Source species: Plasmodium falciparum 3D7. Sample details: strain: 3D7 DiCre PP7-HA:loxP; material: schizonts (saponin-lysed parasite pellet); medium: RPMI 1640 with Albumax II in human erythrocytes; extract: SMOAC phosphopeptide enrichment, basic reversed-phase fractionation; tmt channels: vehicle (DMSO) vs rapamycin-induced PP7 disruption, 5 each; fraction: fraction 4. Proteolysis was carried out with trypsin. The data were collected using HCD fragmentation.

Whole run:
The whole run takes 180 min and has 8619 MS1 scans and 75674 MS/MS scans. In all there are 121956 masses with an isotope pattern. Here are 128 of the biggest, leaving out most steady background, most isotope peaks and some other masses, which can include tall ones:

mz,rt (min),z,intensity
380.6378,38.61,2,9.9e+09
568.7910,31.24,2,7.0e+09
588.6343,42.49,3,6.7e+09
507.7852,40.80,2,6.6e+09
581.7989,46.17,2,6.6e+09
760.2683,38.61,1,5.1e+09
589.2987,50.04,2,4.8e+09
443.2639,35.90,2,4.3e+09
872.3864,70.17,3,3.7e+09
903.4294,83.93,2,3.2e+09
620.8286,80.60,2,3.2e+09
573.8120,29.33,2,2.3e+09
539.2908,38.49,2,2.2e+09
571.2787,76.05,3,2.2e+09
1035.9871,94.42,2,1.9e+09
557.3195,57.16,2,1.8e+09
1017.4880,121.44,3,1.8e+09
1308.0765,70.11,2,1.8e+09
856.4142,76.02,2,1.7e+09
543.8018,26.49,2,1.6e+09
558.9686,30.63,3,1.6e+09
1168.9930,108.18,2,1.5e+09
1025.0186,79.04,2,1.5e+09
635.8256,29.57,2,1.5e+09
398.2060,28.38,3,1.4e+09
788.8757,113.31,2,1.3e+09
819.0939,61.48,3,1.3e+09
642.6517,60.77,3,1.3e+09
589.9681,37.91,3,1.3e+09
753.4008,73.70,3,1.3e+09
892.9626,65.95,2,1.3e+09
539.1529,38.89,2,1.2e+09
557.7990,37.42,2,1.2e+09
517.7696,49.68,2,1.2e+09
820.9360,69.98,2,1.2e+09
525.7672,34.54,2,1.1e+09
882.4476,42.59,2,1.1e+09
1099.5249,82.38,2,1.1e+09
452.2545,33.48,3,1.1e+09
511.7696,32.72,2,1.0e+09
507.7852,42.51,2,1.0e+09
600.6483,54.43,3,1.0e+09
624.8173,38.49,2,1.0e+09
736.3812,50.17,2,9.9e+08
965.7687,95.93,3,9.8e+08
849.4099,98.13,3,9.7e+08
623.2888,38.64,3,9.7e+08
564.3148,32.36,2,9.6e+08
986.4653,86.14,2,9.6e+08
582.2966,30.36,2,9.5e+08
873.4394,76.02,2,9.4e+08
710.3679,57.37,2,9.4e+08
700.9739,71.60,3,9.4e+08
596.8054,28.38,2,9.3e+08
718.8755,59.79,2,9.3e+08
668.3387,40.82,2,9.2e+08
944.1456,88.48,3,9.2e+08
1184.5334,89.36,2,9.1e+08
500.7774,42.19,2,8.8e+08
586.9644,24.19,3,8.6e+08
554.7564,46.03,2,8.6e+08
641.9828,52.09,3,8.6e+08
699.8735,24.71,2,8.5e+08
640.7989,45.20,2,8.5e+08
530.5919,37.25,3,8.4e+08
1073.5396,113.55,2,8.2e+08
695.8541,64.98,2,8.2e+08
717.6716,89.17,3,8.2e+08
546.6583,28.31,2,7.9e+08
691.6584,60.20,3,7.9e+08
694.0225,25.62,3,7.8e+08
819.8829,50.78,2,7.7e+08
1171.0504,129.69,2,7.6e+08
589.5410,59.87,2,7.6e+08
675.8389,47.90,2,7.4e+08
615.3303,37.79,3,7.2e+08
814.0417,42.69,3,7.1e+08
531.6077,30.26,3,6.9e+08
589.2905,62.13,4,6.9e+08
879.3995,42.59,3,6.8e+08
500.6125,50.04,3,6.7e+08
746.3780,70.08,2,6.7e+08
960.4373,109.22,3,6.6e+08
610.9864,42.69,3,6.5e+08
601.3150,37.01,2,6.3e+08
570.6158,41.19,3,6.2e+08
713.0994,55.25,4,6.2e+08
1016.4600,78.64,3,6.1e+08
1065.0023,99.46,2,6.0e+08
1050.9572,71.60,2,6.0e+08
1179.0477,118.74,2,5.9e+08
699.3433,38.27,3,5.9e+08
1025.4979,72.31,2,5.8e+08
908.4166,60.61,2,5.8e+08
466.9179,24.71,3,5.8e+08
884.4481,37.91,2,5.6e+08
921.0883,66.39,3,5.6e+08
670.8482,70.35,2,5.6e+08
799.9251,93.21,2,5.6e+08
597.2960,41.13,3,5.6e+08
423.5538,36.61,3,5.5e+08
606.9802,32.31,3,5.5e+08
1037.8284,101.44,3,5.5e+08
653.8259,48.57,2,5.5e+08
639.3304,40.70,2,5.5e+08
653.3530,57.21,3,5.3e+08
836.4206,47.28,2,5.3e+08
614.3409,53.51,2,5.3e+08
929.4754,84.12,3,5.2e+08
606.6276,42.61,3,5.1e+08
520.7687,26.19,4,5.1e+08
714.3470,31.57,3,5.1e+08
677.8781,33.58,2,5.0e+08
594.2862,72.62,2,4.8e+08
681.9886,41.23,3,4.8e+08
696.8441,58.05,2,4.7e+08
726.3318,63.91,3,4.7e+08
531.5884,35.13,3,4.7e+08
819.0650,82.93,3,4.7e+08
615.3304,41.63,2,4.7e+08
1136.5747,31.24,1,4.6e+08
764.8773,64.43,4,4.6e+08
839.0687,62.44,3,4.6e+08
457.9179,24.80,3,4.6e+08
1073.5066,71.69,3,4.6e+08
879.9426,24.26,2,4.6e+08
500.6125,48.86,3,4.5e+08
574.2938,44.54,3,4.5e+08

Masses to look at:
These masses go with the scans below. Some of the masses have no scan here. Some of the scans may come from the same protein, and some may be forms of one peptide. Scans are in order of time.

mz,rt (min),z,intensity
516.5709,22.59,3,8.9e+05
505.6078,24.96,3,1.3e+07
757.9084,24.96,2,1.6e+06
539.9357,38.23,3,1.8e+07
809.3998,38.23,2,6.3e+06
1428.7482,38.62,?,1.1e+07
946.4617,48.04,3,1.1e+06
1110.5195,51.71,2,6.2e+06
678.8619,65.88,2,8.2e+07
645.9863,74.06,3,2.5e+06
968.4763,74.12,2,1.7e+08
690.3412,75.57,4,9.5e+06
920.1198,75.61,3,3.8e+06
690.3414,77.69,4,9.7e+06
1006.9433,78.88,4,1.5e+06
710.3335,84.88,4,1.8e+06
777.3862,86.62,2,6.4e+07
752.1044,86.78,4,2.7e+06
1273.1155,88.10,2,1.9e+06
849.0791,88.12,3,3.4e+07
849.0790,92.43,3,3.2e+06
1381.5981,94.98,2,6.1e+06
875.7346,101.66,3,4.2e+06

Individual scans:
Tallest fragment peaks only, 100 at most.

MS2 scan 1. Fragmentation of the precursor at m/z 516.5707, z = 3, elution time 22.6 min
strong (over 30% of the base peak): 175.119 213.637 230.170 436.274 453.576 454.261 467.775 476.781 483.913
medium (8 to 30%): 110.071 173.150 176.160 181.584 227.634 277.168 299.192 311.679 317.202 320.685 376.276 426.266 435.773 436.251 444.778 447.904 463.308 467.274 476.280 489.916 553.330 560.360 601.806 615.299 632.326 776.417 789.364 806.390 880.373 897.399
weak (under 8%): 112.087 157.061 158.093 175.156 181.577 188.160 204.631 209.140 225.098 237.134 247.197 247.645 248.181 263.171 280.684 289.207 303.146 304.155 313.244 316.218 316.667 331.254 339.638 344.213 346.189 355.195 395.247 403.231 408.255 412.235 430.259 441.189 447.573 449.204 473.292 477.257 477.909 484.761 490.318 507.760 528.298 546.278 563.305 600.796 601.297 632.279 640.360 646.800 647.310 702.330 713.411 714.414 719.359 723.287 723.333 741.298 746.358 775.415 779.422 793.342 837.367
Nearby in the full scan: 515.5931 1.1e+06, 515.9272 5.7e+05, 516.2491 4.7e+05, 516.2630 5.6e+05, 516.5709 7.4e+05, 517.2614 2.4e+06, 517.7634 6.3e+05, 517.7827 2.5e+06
Putative peptide: [TMT6plex]-SHVSSC[Carbamidomethyl]S[Phospho]YRR, weak, 50% / [TMT6plex]-SHVSS[Phospho]C[Carbamidomethyl]SYRR, weak, 45%
The site of the modification is ambiguous.
Peak annotations (top candidate):
| m/z | ion |
|---|---|
| 110.071 | immonium H |
| 112.087 | immonium R-NH3 |
| 158.093 | y1-NH3 |
| 175.119 | y1 |
| 227.634 | b2^2 |
| 230.170 | whole tag |
| 247.645 | y3^2 |
| 277.168 | b3^2 |
| 289.207 | a1 |
| 311.679 | b4-H2O^2 |
| 317.202 | b1 |
| 320.685 | b4^2 |
| 355.195 | b5-H2O^2 |
| 426.266 | a2 |
| 436.251 | b2-H2O |
| 449.204 | y7-H3PO4^2 |
| 454.261 | b2 |
| 477.257 | y3-NH3 |
| 483.913 | parent-H3PO4^3 |
| 553.330 | b3 |
| 563.305 | y4-H3PO4 |
| 640.360 | b4 |
| 723.333 | y5-H3PO4 |
| 897.399 | y7-H3PO4 |

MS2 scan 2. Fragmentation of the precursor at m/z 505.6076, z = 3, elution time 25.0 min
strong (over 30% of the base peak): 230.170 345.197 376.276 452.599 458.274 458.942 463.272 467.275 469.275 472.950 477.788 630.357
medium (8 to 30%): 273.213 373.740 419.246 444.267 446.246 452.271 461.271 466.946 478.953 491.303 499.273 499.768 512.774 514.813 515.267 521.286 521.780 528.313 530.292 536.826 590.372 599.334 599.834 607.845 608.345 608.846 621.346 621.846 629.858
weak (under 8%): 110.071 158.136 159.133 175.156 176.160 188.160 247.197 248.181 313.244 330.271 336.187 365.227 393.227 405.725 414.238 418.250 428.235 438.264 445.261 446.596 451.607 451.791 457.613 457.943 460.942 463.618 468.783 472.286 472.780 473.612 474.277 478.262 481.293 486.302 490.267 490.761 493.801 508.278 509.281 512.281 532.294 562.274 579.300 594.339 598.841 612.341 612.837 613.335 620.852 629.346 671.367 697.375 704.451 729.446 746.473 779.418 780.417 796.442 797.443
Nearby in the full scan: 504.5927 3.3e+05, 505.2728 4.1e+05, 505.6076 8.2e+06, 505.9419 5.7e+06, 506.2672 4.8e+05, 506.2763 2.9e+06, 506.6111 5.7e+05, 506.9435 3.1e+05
Putative peptide: [TMT6plex]-DTS[Phospho]RRVDK[TMT6plex], very strong, 98%
Peak annotations:
| m/z | ion |
|---|---|
| 230.170 | whole tag |
| 336.187 | b4-H3PO4^2 |
| 345.197 | b1 |
| 365.227 | y4-NH3^2 |
| 373.740 | y4^2 |
| 376.276 | y1 |
| 414.238 | b5-H3PO4^2 |
| 418.250 | a2 |
| 428.235 | b2-H2O |
| 446.246 | b2 |
| 451.791 | y5^2 |
| 472.950 | parent-H3PO4^3 |
| 474.277 | y2-NH3 |
| 486.302 | y6-H3PO4^2 |
| 491.303 | y2 |
| 515.267 | b3-H3PO4 |
| 521.286 | b7-H3PO4^2 |
| 536.826 | y7-H3PO4^2 |
| 590.372 | y3 |
| 671.367 | b4-H3PO4 |
| 729.446 | y4-NH3 |
| 746.473 | y4 |

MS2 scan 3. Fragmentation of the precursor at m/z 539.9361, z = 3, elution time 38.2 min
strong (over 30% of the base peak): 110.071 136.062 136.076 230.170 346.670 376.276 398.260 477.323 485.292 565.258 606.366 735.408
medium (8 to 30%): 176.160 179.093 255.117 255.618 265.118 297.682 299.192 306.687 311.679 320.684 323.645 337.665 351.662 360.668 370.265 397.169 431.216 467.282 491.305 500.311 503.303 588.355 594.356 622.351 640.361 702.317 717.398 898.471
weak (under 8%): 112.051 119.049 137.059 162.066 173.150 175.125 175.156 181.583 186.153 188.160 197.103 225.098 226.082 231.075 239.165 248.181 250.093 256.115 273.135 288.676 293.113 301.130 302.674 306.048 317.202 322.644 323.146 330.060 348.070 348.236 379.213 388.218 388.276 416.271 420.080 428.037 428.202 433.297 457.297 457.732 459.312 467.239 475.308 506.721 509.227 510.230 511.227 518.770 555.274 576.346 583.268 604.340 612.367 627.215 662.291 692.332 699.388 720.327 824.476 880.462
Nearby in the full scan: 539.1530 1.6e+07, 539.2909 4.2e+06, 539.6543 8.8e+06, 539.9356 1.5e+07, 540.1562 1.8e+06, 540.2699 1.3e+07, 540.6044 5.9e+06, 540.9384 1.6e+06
Putative peptide: [TMT6plex]-S[Phospho]VSHYEETK[TMT6plex], strong, 90% / [TMT6plex]-SVS[Phospho]HYEETK[TMT6plex], very weak, 5%
The site of the modification is ambiguous.
Peak annotations (top candidate):
| m/z | ion |
|---|---|
| 110.071 | immonium H |
| 136.076 | immonium Y |
| 197.103 | internal SH-CO |
| 225.098 | internal SH |
| 230.170 | whole tag |
| 239.165 | y2^2 |
| 265.118 | internal YE-CO |
| 273.135 | internal HY-CO |
| 293.113 | internal YE |
| 301.130 | internal HY |
| 311.679 | b4-H3PO4^2 |
| 351.662 | b4-H2O^2 |
| 360.668 | b4^2 |
| 376.276 | y1 |
| 397.169 | b1 |
| 398.260 | b2-H3PO4 |
| 457.732 | b6-H3PO4^2 |
| 459.312 | y2-H2O |
| 477.323 | y2 |
| 485.292 | b3-H3PO4 |
| 506.721 | b6^2 |
| 555.274 | a3 |
| 565.258 | b3-H2O |
| 583.268 | b3 |
| 588.355 | y3-H2O |
| 606.366 | y3 |
| 622.351 | b4-H3PO4 |
| 692.332 | a4 |
| 702.317 | b4-H2O |
| 717.398 | y4-H2O |
| 720.327 | b4 |
| 735.408 | y4 |
| 880.462 | y5-H2O |
| 898.471 | y5 |

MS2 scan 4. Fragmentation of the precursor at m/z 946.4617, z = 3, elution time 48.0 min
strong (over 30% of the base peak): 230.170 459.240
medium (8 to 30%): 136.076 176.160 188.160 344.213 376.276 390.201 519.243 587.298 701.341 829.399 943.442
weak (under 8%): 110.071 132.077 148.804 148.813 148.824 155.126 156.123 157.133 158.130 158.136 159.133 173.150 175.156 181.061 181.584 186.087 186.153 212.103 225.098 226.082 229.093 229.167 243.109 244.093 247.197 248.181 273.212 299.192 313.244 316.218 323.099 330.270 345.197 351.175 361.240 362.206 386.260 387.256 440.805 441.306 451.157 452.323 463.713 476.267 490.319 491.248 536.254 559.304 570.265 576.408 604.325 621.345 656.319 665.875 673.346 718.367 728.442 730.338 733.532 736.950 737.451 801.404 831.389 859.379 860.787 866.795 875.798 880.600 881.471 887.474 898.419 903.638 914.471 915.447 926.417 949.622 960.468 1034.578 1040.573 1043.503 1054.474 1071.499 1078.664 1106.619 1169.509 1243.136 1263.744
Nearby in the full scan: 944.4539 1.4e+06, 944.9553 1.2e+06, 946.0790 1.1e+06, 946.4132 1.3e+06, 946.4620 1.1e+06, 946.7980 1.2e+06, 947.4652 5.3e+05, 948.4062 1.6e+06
Putative peptide: [TMT6plex]-NDQNQNQYNQGQES[Phospho]FK[TMT6plex]K[TMT6plex], strong, 95%
Peak annotations:
| m/z | ion |
|---|---|
| 136.076 | immonium Y |
| 230.170 | whole tag |
| 316.218 | a1 |
| 344.213 | b1 |
| 376.276 | y1 |
| 440.805 | y3^2 |
| 441.306 | y3^2 M+1 |
| 459.240 | b2 |
| 559.304 | a3 |
| 587.298 | b3 |
| 673.346 | a4 |
| 701.341 | b4 |
| 733.532 | y2 |
| 801.404 | a5 |
| 829.399 | b5 |
| 880.600 | y3 |
| 915.447 | a6 |
| 926.417 | b6-NH3 |
| 943.442 | b6 |
| 949.622 | y4-H3PO4 |
| 1043.503 | a7 |
| 1054.474 | b7-NH3 |
| 1071.499 | b7 |
| 1078.664 | y5-H3PO4 |
| 1263.744 | y7-H3PO4 |

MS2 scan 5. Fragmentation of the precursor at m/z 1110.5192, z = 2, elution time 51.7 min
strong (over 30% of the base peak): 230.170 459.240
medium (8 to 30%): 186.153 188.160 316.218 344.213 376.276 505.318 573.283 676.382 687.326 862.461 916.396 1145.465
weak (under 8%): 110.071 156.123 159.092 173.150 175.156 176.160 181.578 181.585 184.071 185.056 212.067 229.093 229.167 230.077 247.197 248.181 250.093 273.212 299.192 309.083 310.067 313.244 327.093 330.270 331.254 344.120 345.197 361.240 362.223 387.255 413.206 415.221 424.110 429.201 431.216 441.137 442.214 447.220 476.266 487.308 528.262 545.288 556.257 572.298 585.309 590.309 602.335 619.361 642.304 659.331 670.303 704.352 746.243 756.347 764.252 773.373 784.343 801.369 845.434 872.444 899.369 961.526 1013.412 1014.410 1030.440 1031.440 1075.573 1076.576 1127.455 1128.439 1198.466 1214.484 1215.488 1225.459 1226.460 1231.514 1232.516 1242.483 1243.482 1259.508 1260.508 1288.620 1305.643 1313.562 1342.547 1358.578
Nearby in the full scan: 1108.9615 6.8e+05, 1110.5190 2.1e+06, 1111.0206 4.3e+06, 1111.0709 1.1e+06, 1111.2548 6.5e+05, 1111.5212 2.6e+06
Putative peptide: [TMT6plex]-NDNNNDNDNVWGNEK[TMT6plex], very strong, 99%
Peak annotations:
| m/z | ion |
|---|---|
| 159.092 | immonium W |
| 229.093 | internal NN |
| 230.077 | internal DN |
| 230.170 | whole tag |
| 316.218 | a1 |
| 344.120 | internal DNN |
| 344.213 | b1 |
| 376.276 | y1 |
| 442.214 | b2-NH3 |
| 459.240 | b2 |
| 487.308 | y2-H2O |
| 505.318 | y2 |
| 545.288 | a3 |
| 556.257 | b3-NH3 |
| 573.283 | b3 |
| 602.335 | y3-NH3 |
| 619.361 | y3 |
| 659.331 | a4 |
| 670.303 | b4-NH3 |
| 676.382 | y4 |
| 687.326 | b4 |
| 773.373 | a5 |
| 784.343 | b5-NH3 |
| 801.369 | b5 |
| 845.434 | y5-NH3 |
| 862.461 | y5 |
| 899.369 | b6-NH3 |
| 916.396 | b6 |
| 961.526 | y6 |
| 1013.412 | b7-NH3 |
| 1030.440 | b7 |
| 1031.440 | b7 M+1 |
| 1075.573 | y7 |
| 1076.576 | y7 M+1 |
| 1127.455 | b8-H2O |
| 1128.439 | b8-NH3 |
| 1145.465 | b8 |
| 1231.514 | a9 |
| 1232.516 | a9 M+1 |
| 1242.483 | b9-NH3 |
| 1243.482 | b9-NH3 M+1 |
| 1259.508 | b9 |
| 1260.508 | b9 M+1 |
| 1358.578 | b10 |

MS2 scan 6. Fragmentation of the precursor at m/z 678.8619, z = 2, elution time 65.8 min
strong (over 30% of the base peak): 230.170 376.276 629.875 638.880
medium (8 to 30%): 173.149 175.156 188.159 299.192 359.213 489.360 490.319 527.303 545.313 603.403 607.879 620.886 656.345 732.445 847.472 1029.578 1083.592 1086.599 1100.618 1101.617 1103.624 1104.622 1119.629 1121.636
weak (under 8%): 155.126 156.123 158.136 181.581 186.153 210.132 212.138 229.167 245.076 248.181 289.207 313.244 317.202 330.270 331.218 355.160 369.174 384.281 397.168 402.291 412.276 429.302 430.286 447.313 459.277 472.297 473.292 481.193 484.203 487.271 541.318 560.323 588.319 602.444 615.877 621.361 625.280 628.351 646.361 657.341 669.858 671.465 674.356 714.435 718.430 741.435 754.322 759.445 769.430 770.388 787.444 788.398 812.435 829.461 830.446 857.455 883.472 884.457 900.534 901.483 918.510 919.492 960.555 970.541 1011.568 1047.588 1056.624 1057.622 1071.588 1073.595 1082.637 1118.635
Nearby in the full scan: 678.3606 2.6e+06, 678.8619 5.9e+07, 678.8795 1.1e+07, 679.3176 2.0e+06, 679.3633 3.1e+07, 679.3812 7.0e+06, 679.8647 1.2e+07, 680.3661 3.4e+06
Putative peptide: [TMT6plex]-S[Phospho]IDEINK[TMT6plex], very strong, 99%
Peak annotations:
| m/z | ion |
|---|---|
| 230.170 | whole tag |
| 369.174 | a1 |
| 376.276 | y1 |
| 397.168 | b1 |
| 412.276 | b2-H3PO4 |
| 473.292 | y2-NH3 |
| 490.319 | y2 |
| 527.303 | b3-H3PO4 |
| 603.403 | y3 |
| 625.280 | b3 |
| 629.875 | parent-H3PO4^2 |
| 656.345 | b4-H3PO4 |
| 669.858 | parent-H2O^2 |
| 714.435 | y4-H2O |
| 732.445 | y4 |
| 754.322 | b4 |
| 769.430 | b5-H3PO4 |
| 829.461 | y5-H2O |
| 830.446 | y5-NH3 |
| 847.472 | y5 |
| 883.472 | b6-H3PO4 |
| 960.555 | y6 |

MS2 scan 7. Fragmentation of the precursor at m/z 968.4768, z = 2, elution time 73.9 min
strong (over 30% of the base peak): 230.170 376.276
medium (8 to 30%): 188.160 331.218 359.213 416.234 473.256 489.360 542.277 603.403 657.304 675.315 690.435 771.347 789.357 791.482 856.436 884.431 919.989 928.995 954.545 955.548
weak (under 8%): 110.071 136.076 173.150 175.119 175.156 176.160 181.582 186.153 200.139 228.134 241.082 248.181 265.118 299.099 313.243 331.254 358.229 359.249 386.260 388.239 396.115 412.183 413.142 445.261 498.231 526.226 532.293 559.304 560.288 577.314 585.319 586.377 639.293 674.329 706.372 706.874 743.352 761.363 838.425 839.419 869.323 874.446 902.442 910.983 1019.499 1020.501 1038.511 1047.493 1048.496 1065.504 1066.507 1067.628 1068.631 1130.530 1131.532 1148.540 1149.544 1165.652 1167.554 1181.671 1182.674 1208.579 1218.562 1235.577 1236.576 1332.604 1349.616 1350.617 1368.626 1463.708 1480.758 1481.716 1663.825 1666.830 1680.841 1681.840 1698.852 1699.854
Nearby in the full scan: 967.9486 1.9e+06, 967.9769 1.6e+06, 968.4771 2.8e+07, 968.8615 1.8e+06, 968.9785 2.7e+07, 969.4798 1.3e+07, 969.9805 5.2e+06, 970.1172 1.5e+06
Putative peptide: [TMT6plex]-EGGS[Phospho]DNIYTSNIK[TMT6plex], very strong, 99%
Peak annotations:
| m/z | ion |
|---|---|
| 136.076 | immonium Y |
| 200.139 | internal NI-CO |
| 228.134 | internal NI |
| 230.170 | whole tag |
| 265.118 | internal YT |
| 331.218 | a1 |
| 359.213 | b1 |
| 359.249 | y1-NH3 |
| 376.276 | y1 |
| 388.239 | a2 |
| 416.234 | b2 |
| 445.261 | a3 |
| 473.256 | b3 |
| 489.360 | y2 |
| 542.277 | b4-H3PO4 |
| 586.377 | y3-NH3 |
| 603.403 | y3 |
| 657.304 | b5-H3PO4 |
| 690.435 | y4 |
| 771.347 | b6-H3PO4 |
| 791.482 | y5 |
| 869.323 | b6 |
| 884.431 | b7-H3PO4 |
| 954.545 | y6 |
| 955.548 | y6 M+1 |
| 1047.493 | b8-H3PO4 |
| 1067.628 | y7 |
| 1068.631 | y7 M+1 |
| 1148.540 | b9-H3PO4 |
| 1149.544 | b9-H3PO4 M+1 |
| 1181.671 | y8 |
| 1235.577 | b10-H3PO4 |
| 1349.616 | b11-H3PO4 |
| 1463.708 | y10 |

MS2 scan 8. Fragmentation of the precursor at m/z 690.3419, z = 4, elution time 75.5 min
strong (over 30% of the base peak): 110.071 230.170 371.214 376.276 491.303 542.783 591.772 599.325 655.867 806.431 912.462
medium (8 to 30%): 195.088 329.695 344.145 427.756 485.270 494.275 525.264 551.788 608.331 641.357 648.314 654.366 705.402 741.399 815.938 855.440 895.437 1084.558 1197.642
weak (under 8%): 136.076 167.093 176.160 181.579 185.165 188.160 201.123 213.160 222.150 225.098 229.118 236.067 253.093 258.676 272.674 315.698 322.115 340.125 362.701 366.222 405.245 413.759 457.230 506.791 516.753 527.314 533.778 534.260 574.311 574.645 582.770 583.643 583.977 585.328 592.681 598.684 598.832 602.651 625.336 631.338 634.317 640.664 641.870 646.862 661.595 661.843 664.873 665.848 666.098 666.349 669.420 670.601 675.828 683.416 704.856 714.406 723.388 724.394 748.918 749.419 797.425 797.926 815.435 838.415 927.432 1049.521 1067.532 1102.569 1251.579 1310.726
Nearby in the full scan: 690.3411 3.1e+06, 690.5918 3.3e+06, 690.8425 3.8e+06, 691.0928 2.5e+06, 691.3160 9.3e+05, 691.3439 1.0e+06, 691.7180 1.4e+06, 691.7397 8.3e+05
Putative peptide: [TMT6plex]-GRTNT[Phospho]LDDIIVSDHGNSYDK[TMT6plex], very strong, 99%
Peak annotations:
| m/z | ion |
|---|---|
| 110.071 | immonium H |
| 136.076 | immonium Y |
| 167.093 | internal HG-CO |
| 185.165 | internal IV-CO |
| 195.088 | internal HG |
| 201.123 | internal LD-CO |
| 213.160 | internal IV |
| 222.150 | b2^2 |
| 225.098 | internal DH-CO |
| 229.118 | internal LD |
| 230.170 | whole tag |
| 253.093 | internal DH |
| 272.674 | b3^2 |
| 322.115 | internal SDH-H2O |
| 329.695 | b4^2 |
| 340.125 | internal SDH |
| 344.145 | internal LDD |
| 371.214 | b5-H3PO4^2 |
| 376.276 | y1 |
| 427.756 | b6-H3PO4^2 |
| 457.230 | internal LDDI |
| 485.270 | b7-H3PO4^2 |
| 491.303 | y2 |
| 516.753 | y7-NH3^2 |
| 525.264 | y7^2 |
| 527.314 | b3-NH3 |
| 534.260 | b7^2 |
| 542.783 | b8-H3PO4^2 |
| 591.772 | b8^2 |
| 599.325 | b9-H3PO4^2 |
| 641.357 | b4-NH3 |
| 648.314 | b9^2 |
| 654.366 | y3 |
| 655.867 | b10-H3PO4^2 |
| 665.848 | parent-H3PO4^4 |
| 666.098 | parent-H3PO4^4 M+1 |
| 666.349 | parent-H3PO4^4 M+2 |
| 675.828 | y10^2 |
| 704.856 | b10^2 |
| 705.402 | b11-H3PO4^2 |
| 723.388 | y4-H2O |
| 741.399 | y4 |
| 748.918 | b12-H3PO4^2 |
| 749.419 | b12-H3PO4^2 M+1 |
| 806.431 | b13-H3PO4^2 |
| 838.415 | y5-NH3 |
| 855.440 | y5 |
| 895.437 | y6-NH3 |
| 912.462 | y6 |
| 1049.521 | y7 |
| 1084.558 | b8-H3PO4 |
| 1197.642 | b9-H3PO4 |
| 1251.579 | y9 |
| 1310.726 | b10-H3PO4 |

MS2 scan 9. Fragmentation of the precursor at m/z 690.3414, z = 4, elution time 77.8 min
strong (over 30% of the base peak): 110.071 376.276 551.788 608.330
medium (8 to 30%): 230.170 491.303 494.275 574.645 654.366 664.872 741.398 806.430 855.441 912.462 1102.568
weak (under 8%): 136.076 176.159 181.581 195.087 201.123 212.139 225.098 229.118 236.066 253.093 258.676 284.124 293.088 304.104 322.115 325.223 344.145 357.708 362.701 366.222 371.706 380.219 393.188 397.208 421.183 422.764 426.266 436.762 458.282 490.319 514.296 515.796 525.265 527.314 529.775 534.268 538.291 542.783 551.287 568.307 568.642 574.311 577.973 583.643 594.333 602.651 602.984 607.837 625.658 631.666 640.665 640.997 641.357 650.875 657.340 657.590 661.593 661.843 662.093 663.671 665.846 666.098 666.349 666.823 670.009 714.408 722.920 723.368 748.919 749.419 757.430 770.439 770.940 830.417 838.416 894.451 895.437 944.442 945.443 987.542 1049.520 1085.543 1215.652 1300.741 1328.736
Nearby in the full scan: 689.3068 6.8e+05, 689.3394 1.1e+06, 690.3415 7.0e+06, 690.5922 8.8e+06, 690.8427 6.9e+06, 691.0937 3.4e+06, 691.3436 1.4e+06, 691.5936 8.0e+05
The same precursor as scan 8, but 2 min later. A modification may sit on another residue here, which would move the fragments between the two sites. Recurring here: scan 8's y1, y2, y3, y4, y5, y6, y7 and y7^2.
Putative peptide: [TMT6plex]-GRTNTLDDIIVS[Phospho]DHGNSYDK[TMT6plex], very strong, 99%
Peak annotations:
| m/z | ion |
|---|---|
| 110.071 | immonium H |
| 136.076 | immonium Y |
| 195.087 | internal HG |
| 201.123 | internal LD-CO |
| 225.098 | internal DH-CO |
| 229.118 | internal LD |
| 230.170 | whole tag |
| 253.093 | internal DH |
| 344.145 | internal LDD |
| 371.706 | b5-NH3^2 |
| 376.276 | y1 |
| 380.219 | b5^2 |
| 426.266 | b2-NH3 |
| 436.762 | b6^2 |
| 491.303 | y2 |
| 494.275 | b7^2 |
| 525.265 | y7^2 |
| 527.314 | b3-NH3 |
| 542.783 | b8-H2O^2 |
| 551.788 | b8^2 |
| 608.330 | b9^2 |
| 641.357 | b4-NH3 |
| 654.366 | y3 |
| 664.872 | b10^2 |
| 665.846 | parent-H3PO4^4 |
| 666.098 | parent-H3PO4^4 M+1 |
| 666.349 | parent-H3PO4^4 M+2 |
| 666.823 | y10-H3PO4^2 |
| 714.408 | b11^2 |
| 723.368 | y11-H3PO4^2 |
| 741.398 | y4 |
| 748.919 | b12-H3PO4^2 |
| 749.419 | b12-H3PO4^2 M+1 |
| 806.430 | b13-H3PO4^2 |
| 838.416 | y5-NH3 |
| 855.441 | y5 |
| 894.451 | y6-H2O |
| 895.437 | y6-NH3 |
| 912.462 | y6 |
| 987.542 | b7 |
| 1049.520 | y7 |
| 1085.543 | b8-NH3 |
| 1102.568 | b8 |
| 1215.652 | b9 |
| 1300.741 | a10 |
| 1328.736 | b10 |

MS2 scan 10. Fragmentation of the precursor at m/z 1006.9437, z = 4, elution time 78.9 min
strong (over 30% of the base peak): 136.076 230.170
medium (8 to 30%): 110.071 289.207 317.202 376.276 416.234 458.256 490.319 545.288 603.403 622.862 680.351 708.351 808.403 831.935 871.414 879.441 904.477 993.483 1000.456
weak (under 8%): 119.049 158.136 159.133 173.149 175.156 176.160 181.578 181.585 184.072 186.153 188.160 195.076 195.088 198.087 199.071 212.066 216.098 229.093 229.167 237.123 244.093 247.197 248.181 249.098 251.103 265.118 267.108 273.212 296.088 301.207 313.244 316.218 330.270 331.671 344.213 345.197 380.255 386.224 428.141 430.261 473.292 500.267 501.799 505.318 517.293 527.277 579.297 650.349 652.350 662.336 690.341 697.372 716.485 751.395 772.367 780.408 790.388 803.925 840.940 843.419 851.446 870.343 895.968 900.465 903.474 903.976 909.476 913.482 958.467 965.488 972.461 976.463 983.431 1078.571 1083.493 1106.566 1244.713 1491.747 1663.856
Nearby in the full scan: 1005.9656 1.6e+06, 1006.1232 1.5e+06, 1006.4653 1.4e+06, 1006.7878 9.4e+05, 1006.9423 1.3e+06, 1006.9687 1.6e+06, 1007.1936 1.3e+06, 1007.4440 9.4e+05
Putative peptide: [TMT6plex]-NNSYYEMNNNT[Phospho]YM[Oxidation]NEHGYTDIENERLNK[TMT6plex], very weak, 35% / [TMT6plex]-NNSYYEM[Oxidation]NNNTYMNEHGYT[Phospho]DIENERLNK[TMT6plex], very weak, 25% / [TMT6plex]-NNSYYEM[Oxidation]NNNT[Phospho]YMNEHGYTDIENERLNK[TMT6plex], very weak, 25% / [TMT6plex]-NNSYYEM[Oxidation]NNNTY[Phospho]MNEHGYTDIENERLNK[TMT6plex], very weak, 15%
The site of the modification is ambiguous.
Peak annotations (top candidate):
| m/z | ion |
|---|---|
| 110.071 | immonium H |
| 136.076 | immonium Y |
| 230.170 | whole tag |
| 316.218 | a1 |
| 344.213 | b1 |
| 376.276 | y1 |
| 380.255 | y4^2 |
| 430.261 | a2 |
| 458.256 | b2 |
| 473.292 | y2-NH3 |
| 490.319 | y2 |
| 501.799 | y6^2 |
| 517.293 | a3 |
| 527.277 | b3-H2O |
| 545.288 | b3 |
| 603.403 | y3 |
| 622.862 | y8^2 |
| 680.351 | a4 |
| 690.341 | b4-H2O |
| 708.351 | b4 |
| 831.935 | y12-H2O^2 |
| 840.940 | y12^2 |
| 843.419 | a5 |
| 871.414 | b5 |
| 900.465 | y13-H2O^2 |
| 909.476 | y13^2 |
| 965.488 | y14-NH3^2 |
| 972.461 | a6 |
| 983.431 | b6-NH3 |
| 1000.456 | b6 |
| 1244.713 | y8 |
| 1663.856 | y12-NH3 |

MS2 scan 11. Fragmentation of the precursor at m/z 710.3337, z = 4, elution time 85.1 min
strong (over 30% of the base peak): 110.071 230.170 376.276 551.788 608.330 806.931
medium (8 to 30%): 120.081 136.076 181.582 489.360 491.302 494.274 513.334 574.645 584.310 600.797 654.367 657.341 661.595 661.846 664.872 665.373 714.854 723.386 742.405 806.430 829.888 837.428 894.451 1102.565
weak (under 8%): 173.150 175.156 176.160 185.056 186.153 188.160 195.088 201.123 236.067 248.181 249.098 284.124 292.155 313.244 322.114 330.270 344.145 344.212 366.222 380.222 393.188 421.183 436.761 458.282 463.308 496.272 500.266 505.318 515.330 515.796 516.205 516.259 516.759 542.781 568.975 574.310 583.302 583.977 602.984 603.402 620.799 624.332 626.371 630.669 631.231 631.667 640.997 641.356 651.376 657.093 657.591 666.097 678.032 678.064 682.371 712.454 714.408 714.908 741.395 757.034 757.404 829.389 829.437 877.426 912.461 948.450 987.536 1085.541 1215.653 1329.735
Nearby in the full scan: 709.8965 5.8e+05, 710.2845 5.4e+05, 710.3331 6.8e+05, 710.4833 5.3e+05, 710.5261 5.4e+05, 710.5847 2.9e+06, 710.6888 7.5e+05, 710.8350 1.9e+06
Relative to scan 8, the neutral mass is about 79.97 Da heavier. The peaks in common include that scan's y1, y2 and y3.
Putative peptide: [TMT6plex]-GRTNTLDDIIVS[Phospho]DHGNS[Phospho]YDK[TMT6plex], very strong, 99%
Peak annotations:
| m/z | ion |
|---|---|
| 110.071 | immonium H |
| 136.076 | immonium Y |
| 195.088 | internal HG |
| 230.170 | whole tag |
| 344.145 | internal LDD |
| 376.276 | y1 |
| 380.222 | b5^2 |
| 436.761 | b6^2 |
| 491.302 | y2 |
| 494.274 | b7^2 |
| 516.259 | y7-H3PO4^2 |
| 516.759 | y7-H3PO4^2 M+1 |
| 542.781 | b8-H2O^2 |
| 551.788 | b8^2 |
| 608.330 | b9^2 |
| 641.356 | b4-NH3 |
| 654.367 | y3 |
| 664.872 | b10^2 |
| 714.408 | b11^2 |
| 714.908 | b11^2 M+1 |
| 723.386 | y4-H3PO4 |
| 742.405 | b5-NH3 |
| 806.430 | b13-H3PO4^2 |
| 806.931 | b13-H3PO4^2 M+1 |
| 837.428 | y5-H3PO4 |
| 894.451 | y6-H3PO4 |
| 987.536 | b7 |
| 1085.541 | b8-NH3 |
| 1102.565 | b8 |
| 1215.653 | b9 |

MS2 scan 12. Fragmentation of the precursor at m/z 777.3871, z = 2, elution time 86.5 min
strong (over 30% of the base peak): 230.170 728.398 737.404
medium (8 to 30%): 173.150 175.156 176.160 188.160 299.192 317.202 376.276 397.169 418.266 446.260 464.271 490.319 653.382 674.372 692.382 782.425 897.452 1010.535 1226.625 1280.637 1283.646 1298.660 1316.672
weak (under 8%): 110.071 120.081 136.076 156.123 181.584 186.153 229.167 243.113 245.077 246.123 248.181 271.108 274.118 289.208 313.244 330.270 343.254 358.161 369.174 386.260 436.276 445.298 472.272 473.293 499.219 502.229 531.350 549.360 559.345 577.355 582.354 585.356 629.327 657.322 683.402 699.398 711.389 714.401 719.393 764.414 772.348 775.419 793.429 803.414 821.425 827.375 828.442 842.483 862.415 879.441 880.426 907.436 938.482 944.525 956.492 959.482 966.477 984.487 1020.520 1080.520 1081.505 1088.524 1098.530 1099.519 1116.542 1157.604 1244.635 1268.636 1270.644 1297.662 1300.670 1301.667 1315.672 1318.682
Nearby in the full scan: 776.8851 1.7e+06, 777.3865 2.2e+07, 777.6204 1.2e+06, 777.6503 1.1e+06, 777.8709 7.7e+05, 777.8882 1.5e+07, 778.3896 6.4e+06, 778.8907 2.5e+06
Putative peptide: [TMT6plex]-S[Phospho]FIDEYNK[TMT6plex], very strong, 99%
Peak annotations:
| m/z | ion |
|---|---|
| 120.081 | immonium F |
| 136.076 | immonium Y |
| 230.170 | whole tag |
| 358.161 | internal IDE |
| 369.174 | a1 |
| 376.276 | y1 |
| 397.169 | b1 |
| 446.260 | b2-H3PO4 |
| 473.293 | y2-NH3 |
| 490.319 | y2 |
| 559.345 | b3-H3PO4 |
| 629.327 | a3 |
| 653.382 | y3 |
| 657.322 | b3 |
| 674.372 | b4-H3PO4 |
| 728.398 | parent-H3PO4^2 |
| 764.414 | y4-H2O |
| 772.348 | b4 |
| 782.425 | y4 |
| 803.414 | b5-H3PO4 |
| 879.441 | y5-H2O |
| 880.426 | y5-NH3 |
| 897.452 | y5 |
| 966.477 | b6-H3PO4 |
| 1010.535 | y6 |
| 1080.520 | b7-H3PO4 |
| 1157.604 | y7 |

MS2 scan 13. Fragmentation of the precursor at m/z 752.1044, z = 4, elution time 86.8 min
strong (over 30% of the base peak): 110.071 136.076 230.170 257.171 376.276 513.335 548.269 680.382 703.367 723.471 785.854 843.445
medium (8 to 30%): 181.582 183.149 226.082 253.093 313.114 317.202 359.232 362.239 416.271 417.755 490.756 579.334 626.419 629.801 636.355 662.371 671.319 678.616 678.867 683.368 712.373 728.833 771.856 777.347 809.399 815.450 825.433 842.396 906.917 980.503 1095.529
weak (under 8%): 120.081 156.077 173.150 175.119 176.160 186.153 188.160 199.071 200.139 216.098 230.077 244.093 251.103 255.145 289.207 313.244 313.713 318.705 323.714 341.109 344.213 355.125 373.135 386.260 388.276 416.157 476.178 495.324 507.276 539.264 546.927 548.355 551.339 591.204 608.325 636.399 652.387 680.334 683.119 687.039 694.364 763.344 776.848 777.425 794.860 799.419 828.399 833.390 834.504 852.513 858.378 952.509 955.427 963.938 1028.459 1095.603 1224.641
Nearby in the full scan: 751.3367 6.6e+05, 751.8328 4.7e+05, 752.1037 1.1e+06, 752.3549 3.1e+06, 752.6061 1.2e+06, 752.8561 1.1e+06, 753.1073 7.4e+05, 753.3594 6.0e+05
Putative peptide: [TMT6plex]-SVYTYHDYT[Phospho]DNLENEEPIHK[TMT6plex], very strong, 99%
Peak annotations:
| m/z | ion |
|---|---|
| 110.071 | immonium H |
| 136.076 | immonium Y |
| 216.098 | internal EN-CO |
| 226.082 | internal EN-H2O |
| 230.077 | internal DN |
| 230.170 | whole tag |
| 244.093 | internal EN |
| 253.093 | internal HD |
| 257.171 | y2^2 |
| 289.207 | a1 |
| 313.713 | y3^2 |
| 317.202 | b1 |
| 355.125 | internal ENE-H2O |
| 362.239 | y4^2 |
| 373.135 | internal ENE |
| 376.276 | y1 |
| 388.276 | a2 |
| 416.157 | internal YHD |
| 416.271 | b2 |
| 417.755 | y5-H2O^2 |
| 490.756 | b6^2 |
| 495.324 | y2-H2O |
| 513.335 | y2 |
| 539.264 | b7-H2O^2 |
| 548.269 | b7^2 |
| 551.339 | a3 |
| 579.334 | b3 |
| 626.419 | y3 |
| 629.801 | b8^2 |
| 652.387 | a4 |
| 662.371 | b4-H2O |
| 671.319 | b9-H3PO4^2 |
| 680.382 | b4 |
| 723.471 | y4 |
| 728.833 | b10-H3PO4^2 |
| 785.854 | b11-H3PO4^2 |
| 815.450 | a5 |
| 825.433 | b5-H2O |
| 834.504 | y5-H2O |
| 842.396 | b12-H3PO4^2 |
| 843.445 | b5 |
| 852.513 | y5 |
| 906.917 | b13-H3PO4^2 |
| 952.509 | a6 |
| 963.938 | b14-H3PO4^2 |
| 980.503 | b6 |
| 1028.459 | b15-H3PO4^2 |
| 1095.529 | b7 |
| 1095.603 | y7 |
| 1224.641 | y8 |

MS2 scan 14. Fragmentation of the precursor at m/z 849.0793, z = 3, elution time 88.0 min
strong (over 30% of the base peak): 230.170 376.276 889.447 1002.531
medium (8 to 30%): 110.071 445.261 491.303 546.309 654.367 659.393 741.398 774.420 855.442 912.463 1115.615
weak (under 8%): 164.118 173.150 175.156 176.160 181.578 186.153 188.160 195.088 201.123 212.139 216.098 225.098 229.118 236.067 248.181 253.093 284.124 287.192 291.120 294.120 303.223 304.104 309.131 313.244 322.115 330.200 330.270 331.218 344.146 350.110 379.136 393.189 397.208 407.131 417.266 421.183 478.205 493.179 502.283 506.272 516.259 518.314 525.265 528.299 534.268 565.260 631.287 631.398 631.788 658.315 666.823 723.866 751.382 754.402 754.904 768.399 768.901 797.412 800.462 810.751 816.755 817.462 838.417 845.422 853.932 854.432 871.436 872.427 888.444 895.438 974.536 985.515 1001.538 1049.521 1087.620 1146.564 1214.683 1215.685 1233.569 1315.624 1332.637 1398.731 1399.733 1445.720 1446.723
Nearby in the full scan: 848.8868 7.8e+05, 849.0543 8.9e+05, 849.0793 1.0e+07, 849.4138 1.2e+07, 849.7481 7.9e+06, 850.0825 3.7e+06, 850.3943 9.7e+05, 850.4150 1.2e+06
Relative to scan 9, this peptide measures about 213.12 Da lighter. Shared peaks include that scan's y1, y2, y3, y4, y5, y6, y7 and y7^2. Moved by the same mass: scan 9's b7 to 774.420 (b5 here), b8 to 889.447 (b6 here), b9 to 1002.531 (b7 here), b10 to 1115.615 (b8 here).
Putative peptide: [TMT6plex]-TNTLDDIIVS[Phospho]DHGNSYDK[TMT6plex], very strong, 99%
Peak annotations:
| m/z | ion |
|---|---|
| 110.071 | immonium H |
| 195.088 | internal HG |
| 201.123 | internal LD-CO |
| 216.098 | internal NT |
| 225.098 | internal DH-CO |
| 229.118 | internal LD |
| 230.170 | whole tag |
| 253.093 | internal DH |
| 303.223 | a1 |
| 309.131 | internal HGN |
| 331.218 | b1 |
| 344.146 | internal LDD |
| 376.276 | y1 |
| 417.266 | a2 |
| 445.261 | b2 |
| 491.303 | y2 |
| 516.259 | y7-H2O^2 |
| 518.314 | a3 |
| 525.265 | y7^2 |
| 528.299 | b3-H2O |
| 546.309 | b3 |
| 631.398 | a4 |
| 654.367 | y3 |
| 659.393 | b4 |
| 666.823 | y10-H3PO4^2 |
| 741.398 | y4 |
| 768.399 | b12-H3PO4^2 |
| 768.901 | b12-H3PO4^2 M+1 |
| 774.420 | b5 |
| 838.417 | y5-NH3 |
| 853.932 | b14-H3PO4^2 |
| 854.432 | b14-H3PO4^2 M+1 |
| 855.442 | y5 |
| 871.436 | b6-H2O |
| 872.427 | b6-NH3 |
| 889.447 | b6 |
| 895.438 | y6-NH3 |
| 912.463 | y6 |
| 974.536 | a7 |
| 1002.531 | b7 |
| 1049.521 | y7 |
| 1087.620 | a8 |
| 1115.615 | b8 |
| 1214.683 | b9 |
| 1233.569 | y9-H3PO4 |
| 1332.637 | y10-H3PO4 |
| 1398.731 | b11-H3PO4 |
| 1399.733 | b11-H3PO4 M+1 |
| 1445.720 | y11-H3PO4 |
| 1446.723 | y11-H3PO4 M+1 |

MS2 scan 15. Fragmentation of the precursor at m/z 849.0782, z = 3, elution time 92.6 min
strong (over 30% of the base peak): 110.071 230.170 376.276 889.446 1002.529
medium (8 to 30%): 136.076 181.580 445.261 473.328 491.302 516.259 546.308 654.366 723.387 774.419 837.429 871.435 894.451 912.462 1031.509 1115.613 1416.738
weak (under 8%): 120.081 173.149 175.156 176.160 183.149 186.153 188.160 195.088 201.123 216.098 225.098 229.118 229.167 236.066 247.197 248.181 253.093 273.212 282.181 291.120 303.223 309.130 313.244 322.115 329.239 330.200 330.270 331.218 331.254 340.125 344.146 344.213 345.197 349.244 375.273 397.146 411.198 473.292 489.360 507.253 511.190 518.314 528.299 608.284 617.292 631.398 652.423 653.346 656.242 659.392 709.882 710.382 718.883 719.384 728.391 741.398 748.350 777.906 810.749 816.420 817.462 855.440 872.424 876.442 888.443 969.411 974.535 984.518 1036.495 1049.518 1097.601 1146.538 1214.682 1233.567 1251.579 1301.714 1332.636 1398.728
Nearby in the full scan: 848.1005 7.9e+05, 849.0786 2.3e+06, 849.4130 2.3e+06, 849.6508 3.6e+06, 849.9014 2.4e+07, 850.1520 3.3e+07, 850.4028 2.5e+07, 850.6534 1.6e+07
The same precursor as scan 14, but 5 min later. A modification may sit on another residue here, which would move the fragments between the two sites. Shared peaks include that scan's b5, b6, b7, b8, b9, y1, y2 and y3.
Putative peptide: [TMT6plex]-TNTLDDIIVSDHGNS[Phospho]YDK[TMT6plex], strong, 95%
Peak annotations:
| m/z | ion |
|---|---|
| 110.071 | immonium H |
| 136.076 | immonium Y |
| 195.088 | internal HG |
| 201.123 | internal LD-CO |
| 216.098 | internal NT |
| 225.098 | internal DH-CO |
| 229.118 | internal LD |
| 230.170 | whole tag |
| 253.093 | internal DH |
| 303.223 | a1 |
| 309.130 | internal HGN |
| 322.115 | internal SDH-H2O |
| 331.218 | b1 |
| 340.125 | internal SDH |
| 344.146 | internal LDD |
| 376.276 | y1 |
| 397.146 | internal SDHG |
| 445.261 | b2 |
| 473.292 | y2-H2O |
| 491.302 | y2 |
| 516.259 | y7-H3PO4^2 |
| 518.314 | a3 |
| 528.299 | b3-H2O |
| 546.308 | b3 |
| 617.292 | y9-H3PO4^2 |
| 631.398 | a4 |
| 654.366 | y3 |
| 659.392 | b4 |
| 723.387 | y4-H3PO4 |
| 774.419 | b5 |
| 816.420 | parent-H3PO4^3 |
| 837.429 | y5-H3PO4 |
| 871.435 | b6-H2O |
| 872.424 | b6-NH3 |
| 889.446 | b6 |
| 894.451 | y6-H3PO4 |
| 974.535 | a7 |
| 984.518 | b7-H2O |
| 1002.529 | b7 |
| 1031.509 | y7-H3PO4 |
| 1036.495 | b17-H3PO4^2 |
| 1097.601 | b8-H2O |
| 1115.613 | b8 |
| 1146.538 | y8-H3PO4 |
| 1214.682 | b9 |
| 1233.567 | y9-H3PO4 |
| 1301.714 | b10 |
| 1332.636 | y10-H3PO4 |
| 1398.728 | b11-H2O |
| 1416.738 | b11 |

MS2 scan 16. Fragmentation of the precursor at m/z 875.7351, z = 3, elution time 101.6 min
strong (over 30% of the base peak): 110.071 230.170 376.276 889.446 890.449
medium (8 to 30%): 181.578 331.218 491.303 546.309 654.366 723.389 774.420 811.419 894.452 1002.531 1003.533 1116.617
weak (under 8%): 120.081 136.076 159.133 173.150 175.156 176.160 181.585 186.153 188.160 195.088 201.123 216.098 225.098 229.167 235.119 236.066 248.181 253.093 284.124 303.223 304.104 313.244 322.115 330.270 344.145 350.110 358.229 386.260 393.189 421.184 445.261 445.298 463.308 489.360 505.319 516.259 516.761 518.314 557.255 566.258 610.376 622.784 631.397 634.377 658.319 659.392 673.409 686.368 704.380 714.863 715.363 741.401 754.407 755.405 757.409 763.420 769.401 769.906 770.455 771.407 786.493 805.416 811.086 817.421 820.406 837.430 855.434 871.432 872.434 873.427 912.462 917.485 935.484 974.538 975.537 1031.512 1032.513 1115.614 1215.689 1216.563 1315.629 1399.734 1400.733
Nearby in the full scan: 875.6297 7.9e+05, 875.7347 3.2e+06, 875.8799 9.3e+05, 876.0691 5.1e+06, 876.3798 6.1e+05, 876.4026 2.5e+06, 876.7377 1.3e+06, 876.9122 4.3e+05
Relative to scan 14, the neutral mass is about 79.97 Da heavier. The peaks in common include that scan's b4, b5, b6, b7, b8, y1, y2 and y3.
Putative peptide: [TMT6plex]-TNTLDDIIVS[Phospho]DHGNS[Phospho]YDK[TMT6plex], very strong, 99%
Peak annotations:
| m/z | ion |
|---|---|
| 110.071 | immonium H |
| 136.076 | immonium Y |
| 230.170 | whole tag |
| 303.223 | a1 |
| 331.218 | b1 |
| 344.145 | internal LDD |
| 376.276 | y1 |
| 445.261 | b2 |
| 491.303 | y2 |
| 516.259 | y7-H3PO4^2 |
| 518.314 | a3 |
| 546.309 | b3 |
| 631.397 | a4 |
| 654.366 | y3 |
| 659.392 | b4 |
| 723.389 | y4-H3PO4 |
| 774.420 | b5 |
| 837.430 | y5-H3PO4 |
| 871.432 | b6-H2O |
| 889.446 | b6 |
| 890.449 | b6 M+1 |
| 894.452 | y6-H3PO4 |
| 974.538 | a7 |
| 1002.531 | b7 |
| 1031.512 | y7-H3PO4 |
| 1032.513 | y7-H3PO4 M+1 |
| 1115.614 | b8 |

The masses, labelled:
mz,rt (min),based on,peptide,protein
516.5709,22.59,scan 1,[TMT6plex]-SHVSSC[Carbamidomethyl]S[Phospho]YRR (site uncertain),Uncharacterized protein (O96205)
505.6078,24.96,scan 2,[TMT6plex]-DTS[Phospho]RRVDK[TMT6plex],Uncharacterized protein (O96205)
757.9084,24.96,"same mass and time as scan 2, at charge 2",[TMT6plex]-DTS[Phospho]RRVDK[TMT6plex],Uncharacterized protein (O96205)
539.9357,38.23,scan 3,[TMT6plex]-S[Phospho]VSHYEETK[TMT6plex] (site uncertain),Uncharacterized protein (O96205)
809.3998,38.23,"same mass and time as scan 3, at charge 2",[TMT6plex]-S[Phospho]VSHYEETK[TMT6plex] (site uncertain),Uncharacterized protein (O96205)
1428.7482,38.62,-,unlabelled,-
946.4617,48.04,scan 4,[TMT6plex]-NDQNQNQYNQGQES[Phospho]FK[TMT6plex]K[TMT6plex],Deoxyhypusine synthase (Q8ILW8)
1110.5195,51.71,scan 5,[TMT6plex]-NDNNNDNDNVWGNEK[TMT6plex],Deoxyhypusine synthase (Q8ILW8)
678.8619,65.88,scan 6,[TMT6plex]-S[Phospho]IDEINK[TMT6plex],Deoxyhypusine synthase (Q8ILW8)
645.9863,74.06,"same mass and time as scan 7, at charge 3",[TMT6plex]-EGGS[Phospho]DNIYTSNIK[TMT6plex],Uncharacterized protein (O96205)
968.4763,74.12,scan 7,[TMT6plex]-EGGS[Phospho]DNIYTSNIK[TMT6plex],Uncharacterized protein (O96205)
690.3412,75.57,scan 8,[TMT6plex]-GRTNT[Phospho]LDDIIVSDHGNSYDK[TMT6plex],Uncharacterized protein (O96205)
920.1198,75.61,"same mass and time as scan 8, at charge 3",[TMT6plex]-GRTNT[Phospho]LDDIIVSDHGNSYDK[TMT6plex],Uncharacterized protein (O96205)
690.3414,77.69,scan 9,[TMT6plex]-GRTNTLDDIIVS[Phospho]DHGNSYDK[TMT6plex],Uncharacterized protein (O96205)
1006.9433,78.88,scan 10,[TMT6plex]-NNSYYEMNNNT[Phospho]YM[Oxidation]NEHGYTDIENERLNK[TMT6plex] (site uncertain),Uncharacterized protein (O96205)
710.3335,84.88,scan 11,[TMT6plex]-GRTNTLDDIIVS[Phospho]DHGNS[Phospho]YDK[TMT6plex],Uncharacterized protein (O96205)
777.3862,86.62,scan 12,[TMT6plex]-S[Phospho]FIDEYNK[TMT6plex],Uncharacterized protein (O96205)
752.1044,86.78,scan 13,[TMT6plex]-SVYTYHDYT[Phospho]DNLENEEPIHK[TMT6plex],Uncharacterized protein (O96205)
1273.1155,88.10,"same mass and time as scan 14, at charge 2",[TMT6plex]-TNTLDDIIVS[Phospho]DHGNSYDK[TMT6plex],Uncharacterized protein (O96205)
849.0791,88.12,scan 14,[TMT6plex]-TNTLDDIIVS[Phospho]DHGNSYDK[TMT6plex],Uncharacterized protein (O96205)
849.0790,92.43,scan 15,[TMT6plex]-TNTLDDIIVSDHGNS[Phospho]YDK[TMT6plex],Uncharacterized protein (O96205)
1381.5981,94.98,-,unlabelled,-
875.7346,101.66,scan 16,[TMT6plex]-TNTLDDIIVS[Phospho]DHGNS[Phospho]YDK[TMT6plex],Uncharacterized protein (O96205)

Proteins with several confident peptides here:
- Scans 1, 2, 3, 7, 8, 9, 10, 11, 12, 13, 14, 15 and 16: 9 peptides of Uncharacterized protein (PF3D7_0212500, O96205). These scans cover residues 984-991, 1318-1325, 2773-2800, 2809-2828, 3149-3158, 3169-3181, 3596-3615 and 3628-3636 of its 3990 residues.
- Scans 4, 5 and 6: 3 peptides of Deoxyhypusine synthase (PF3D7_1412600, Q8ILW8). These scans cover residues 82-88 and 259-290 of its 496 residues.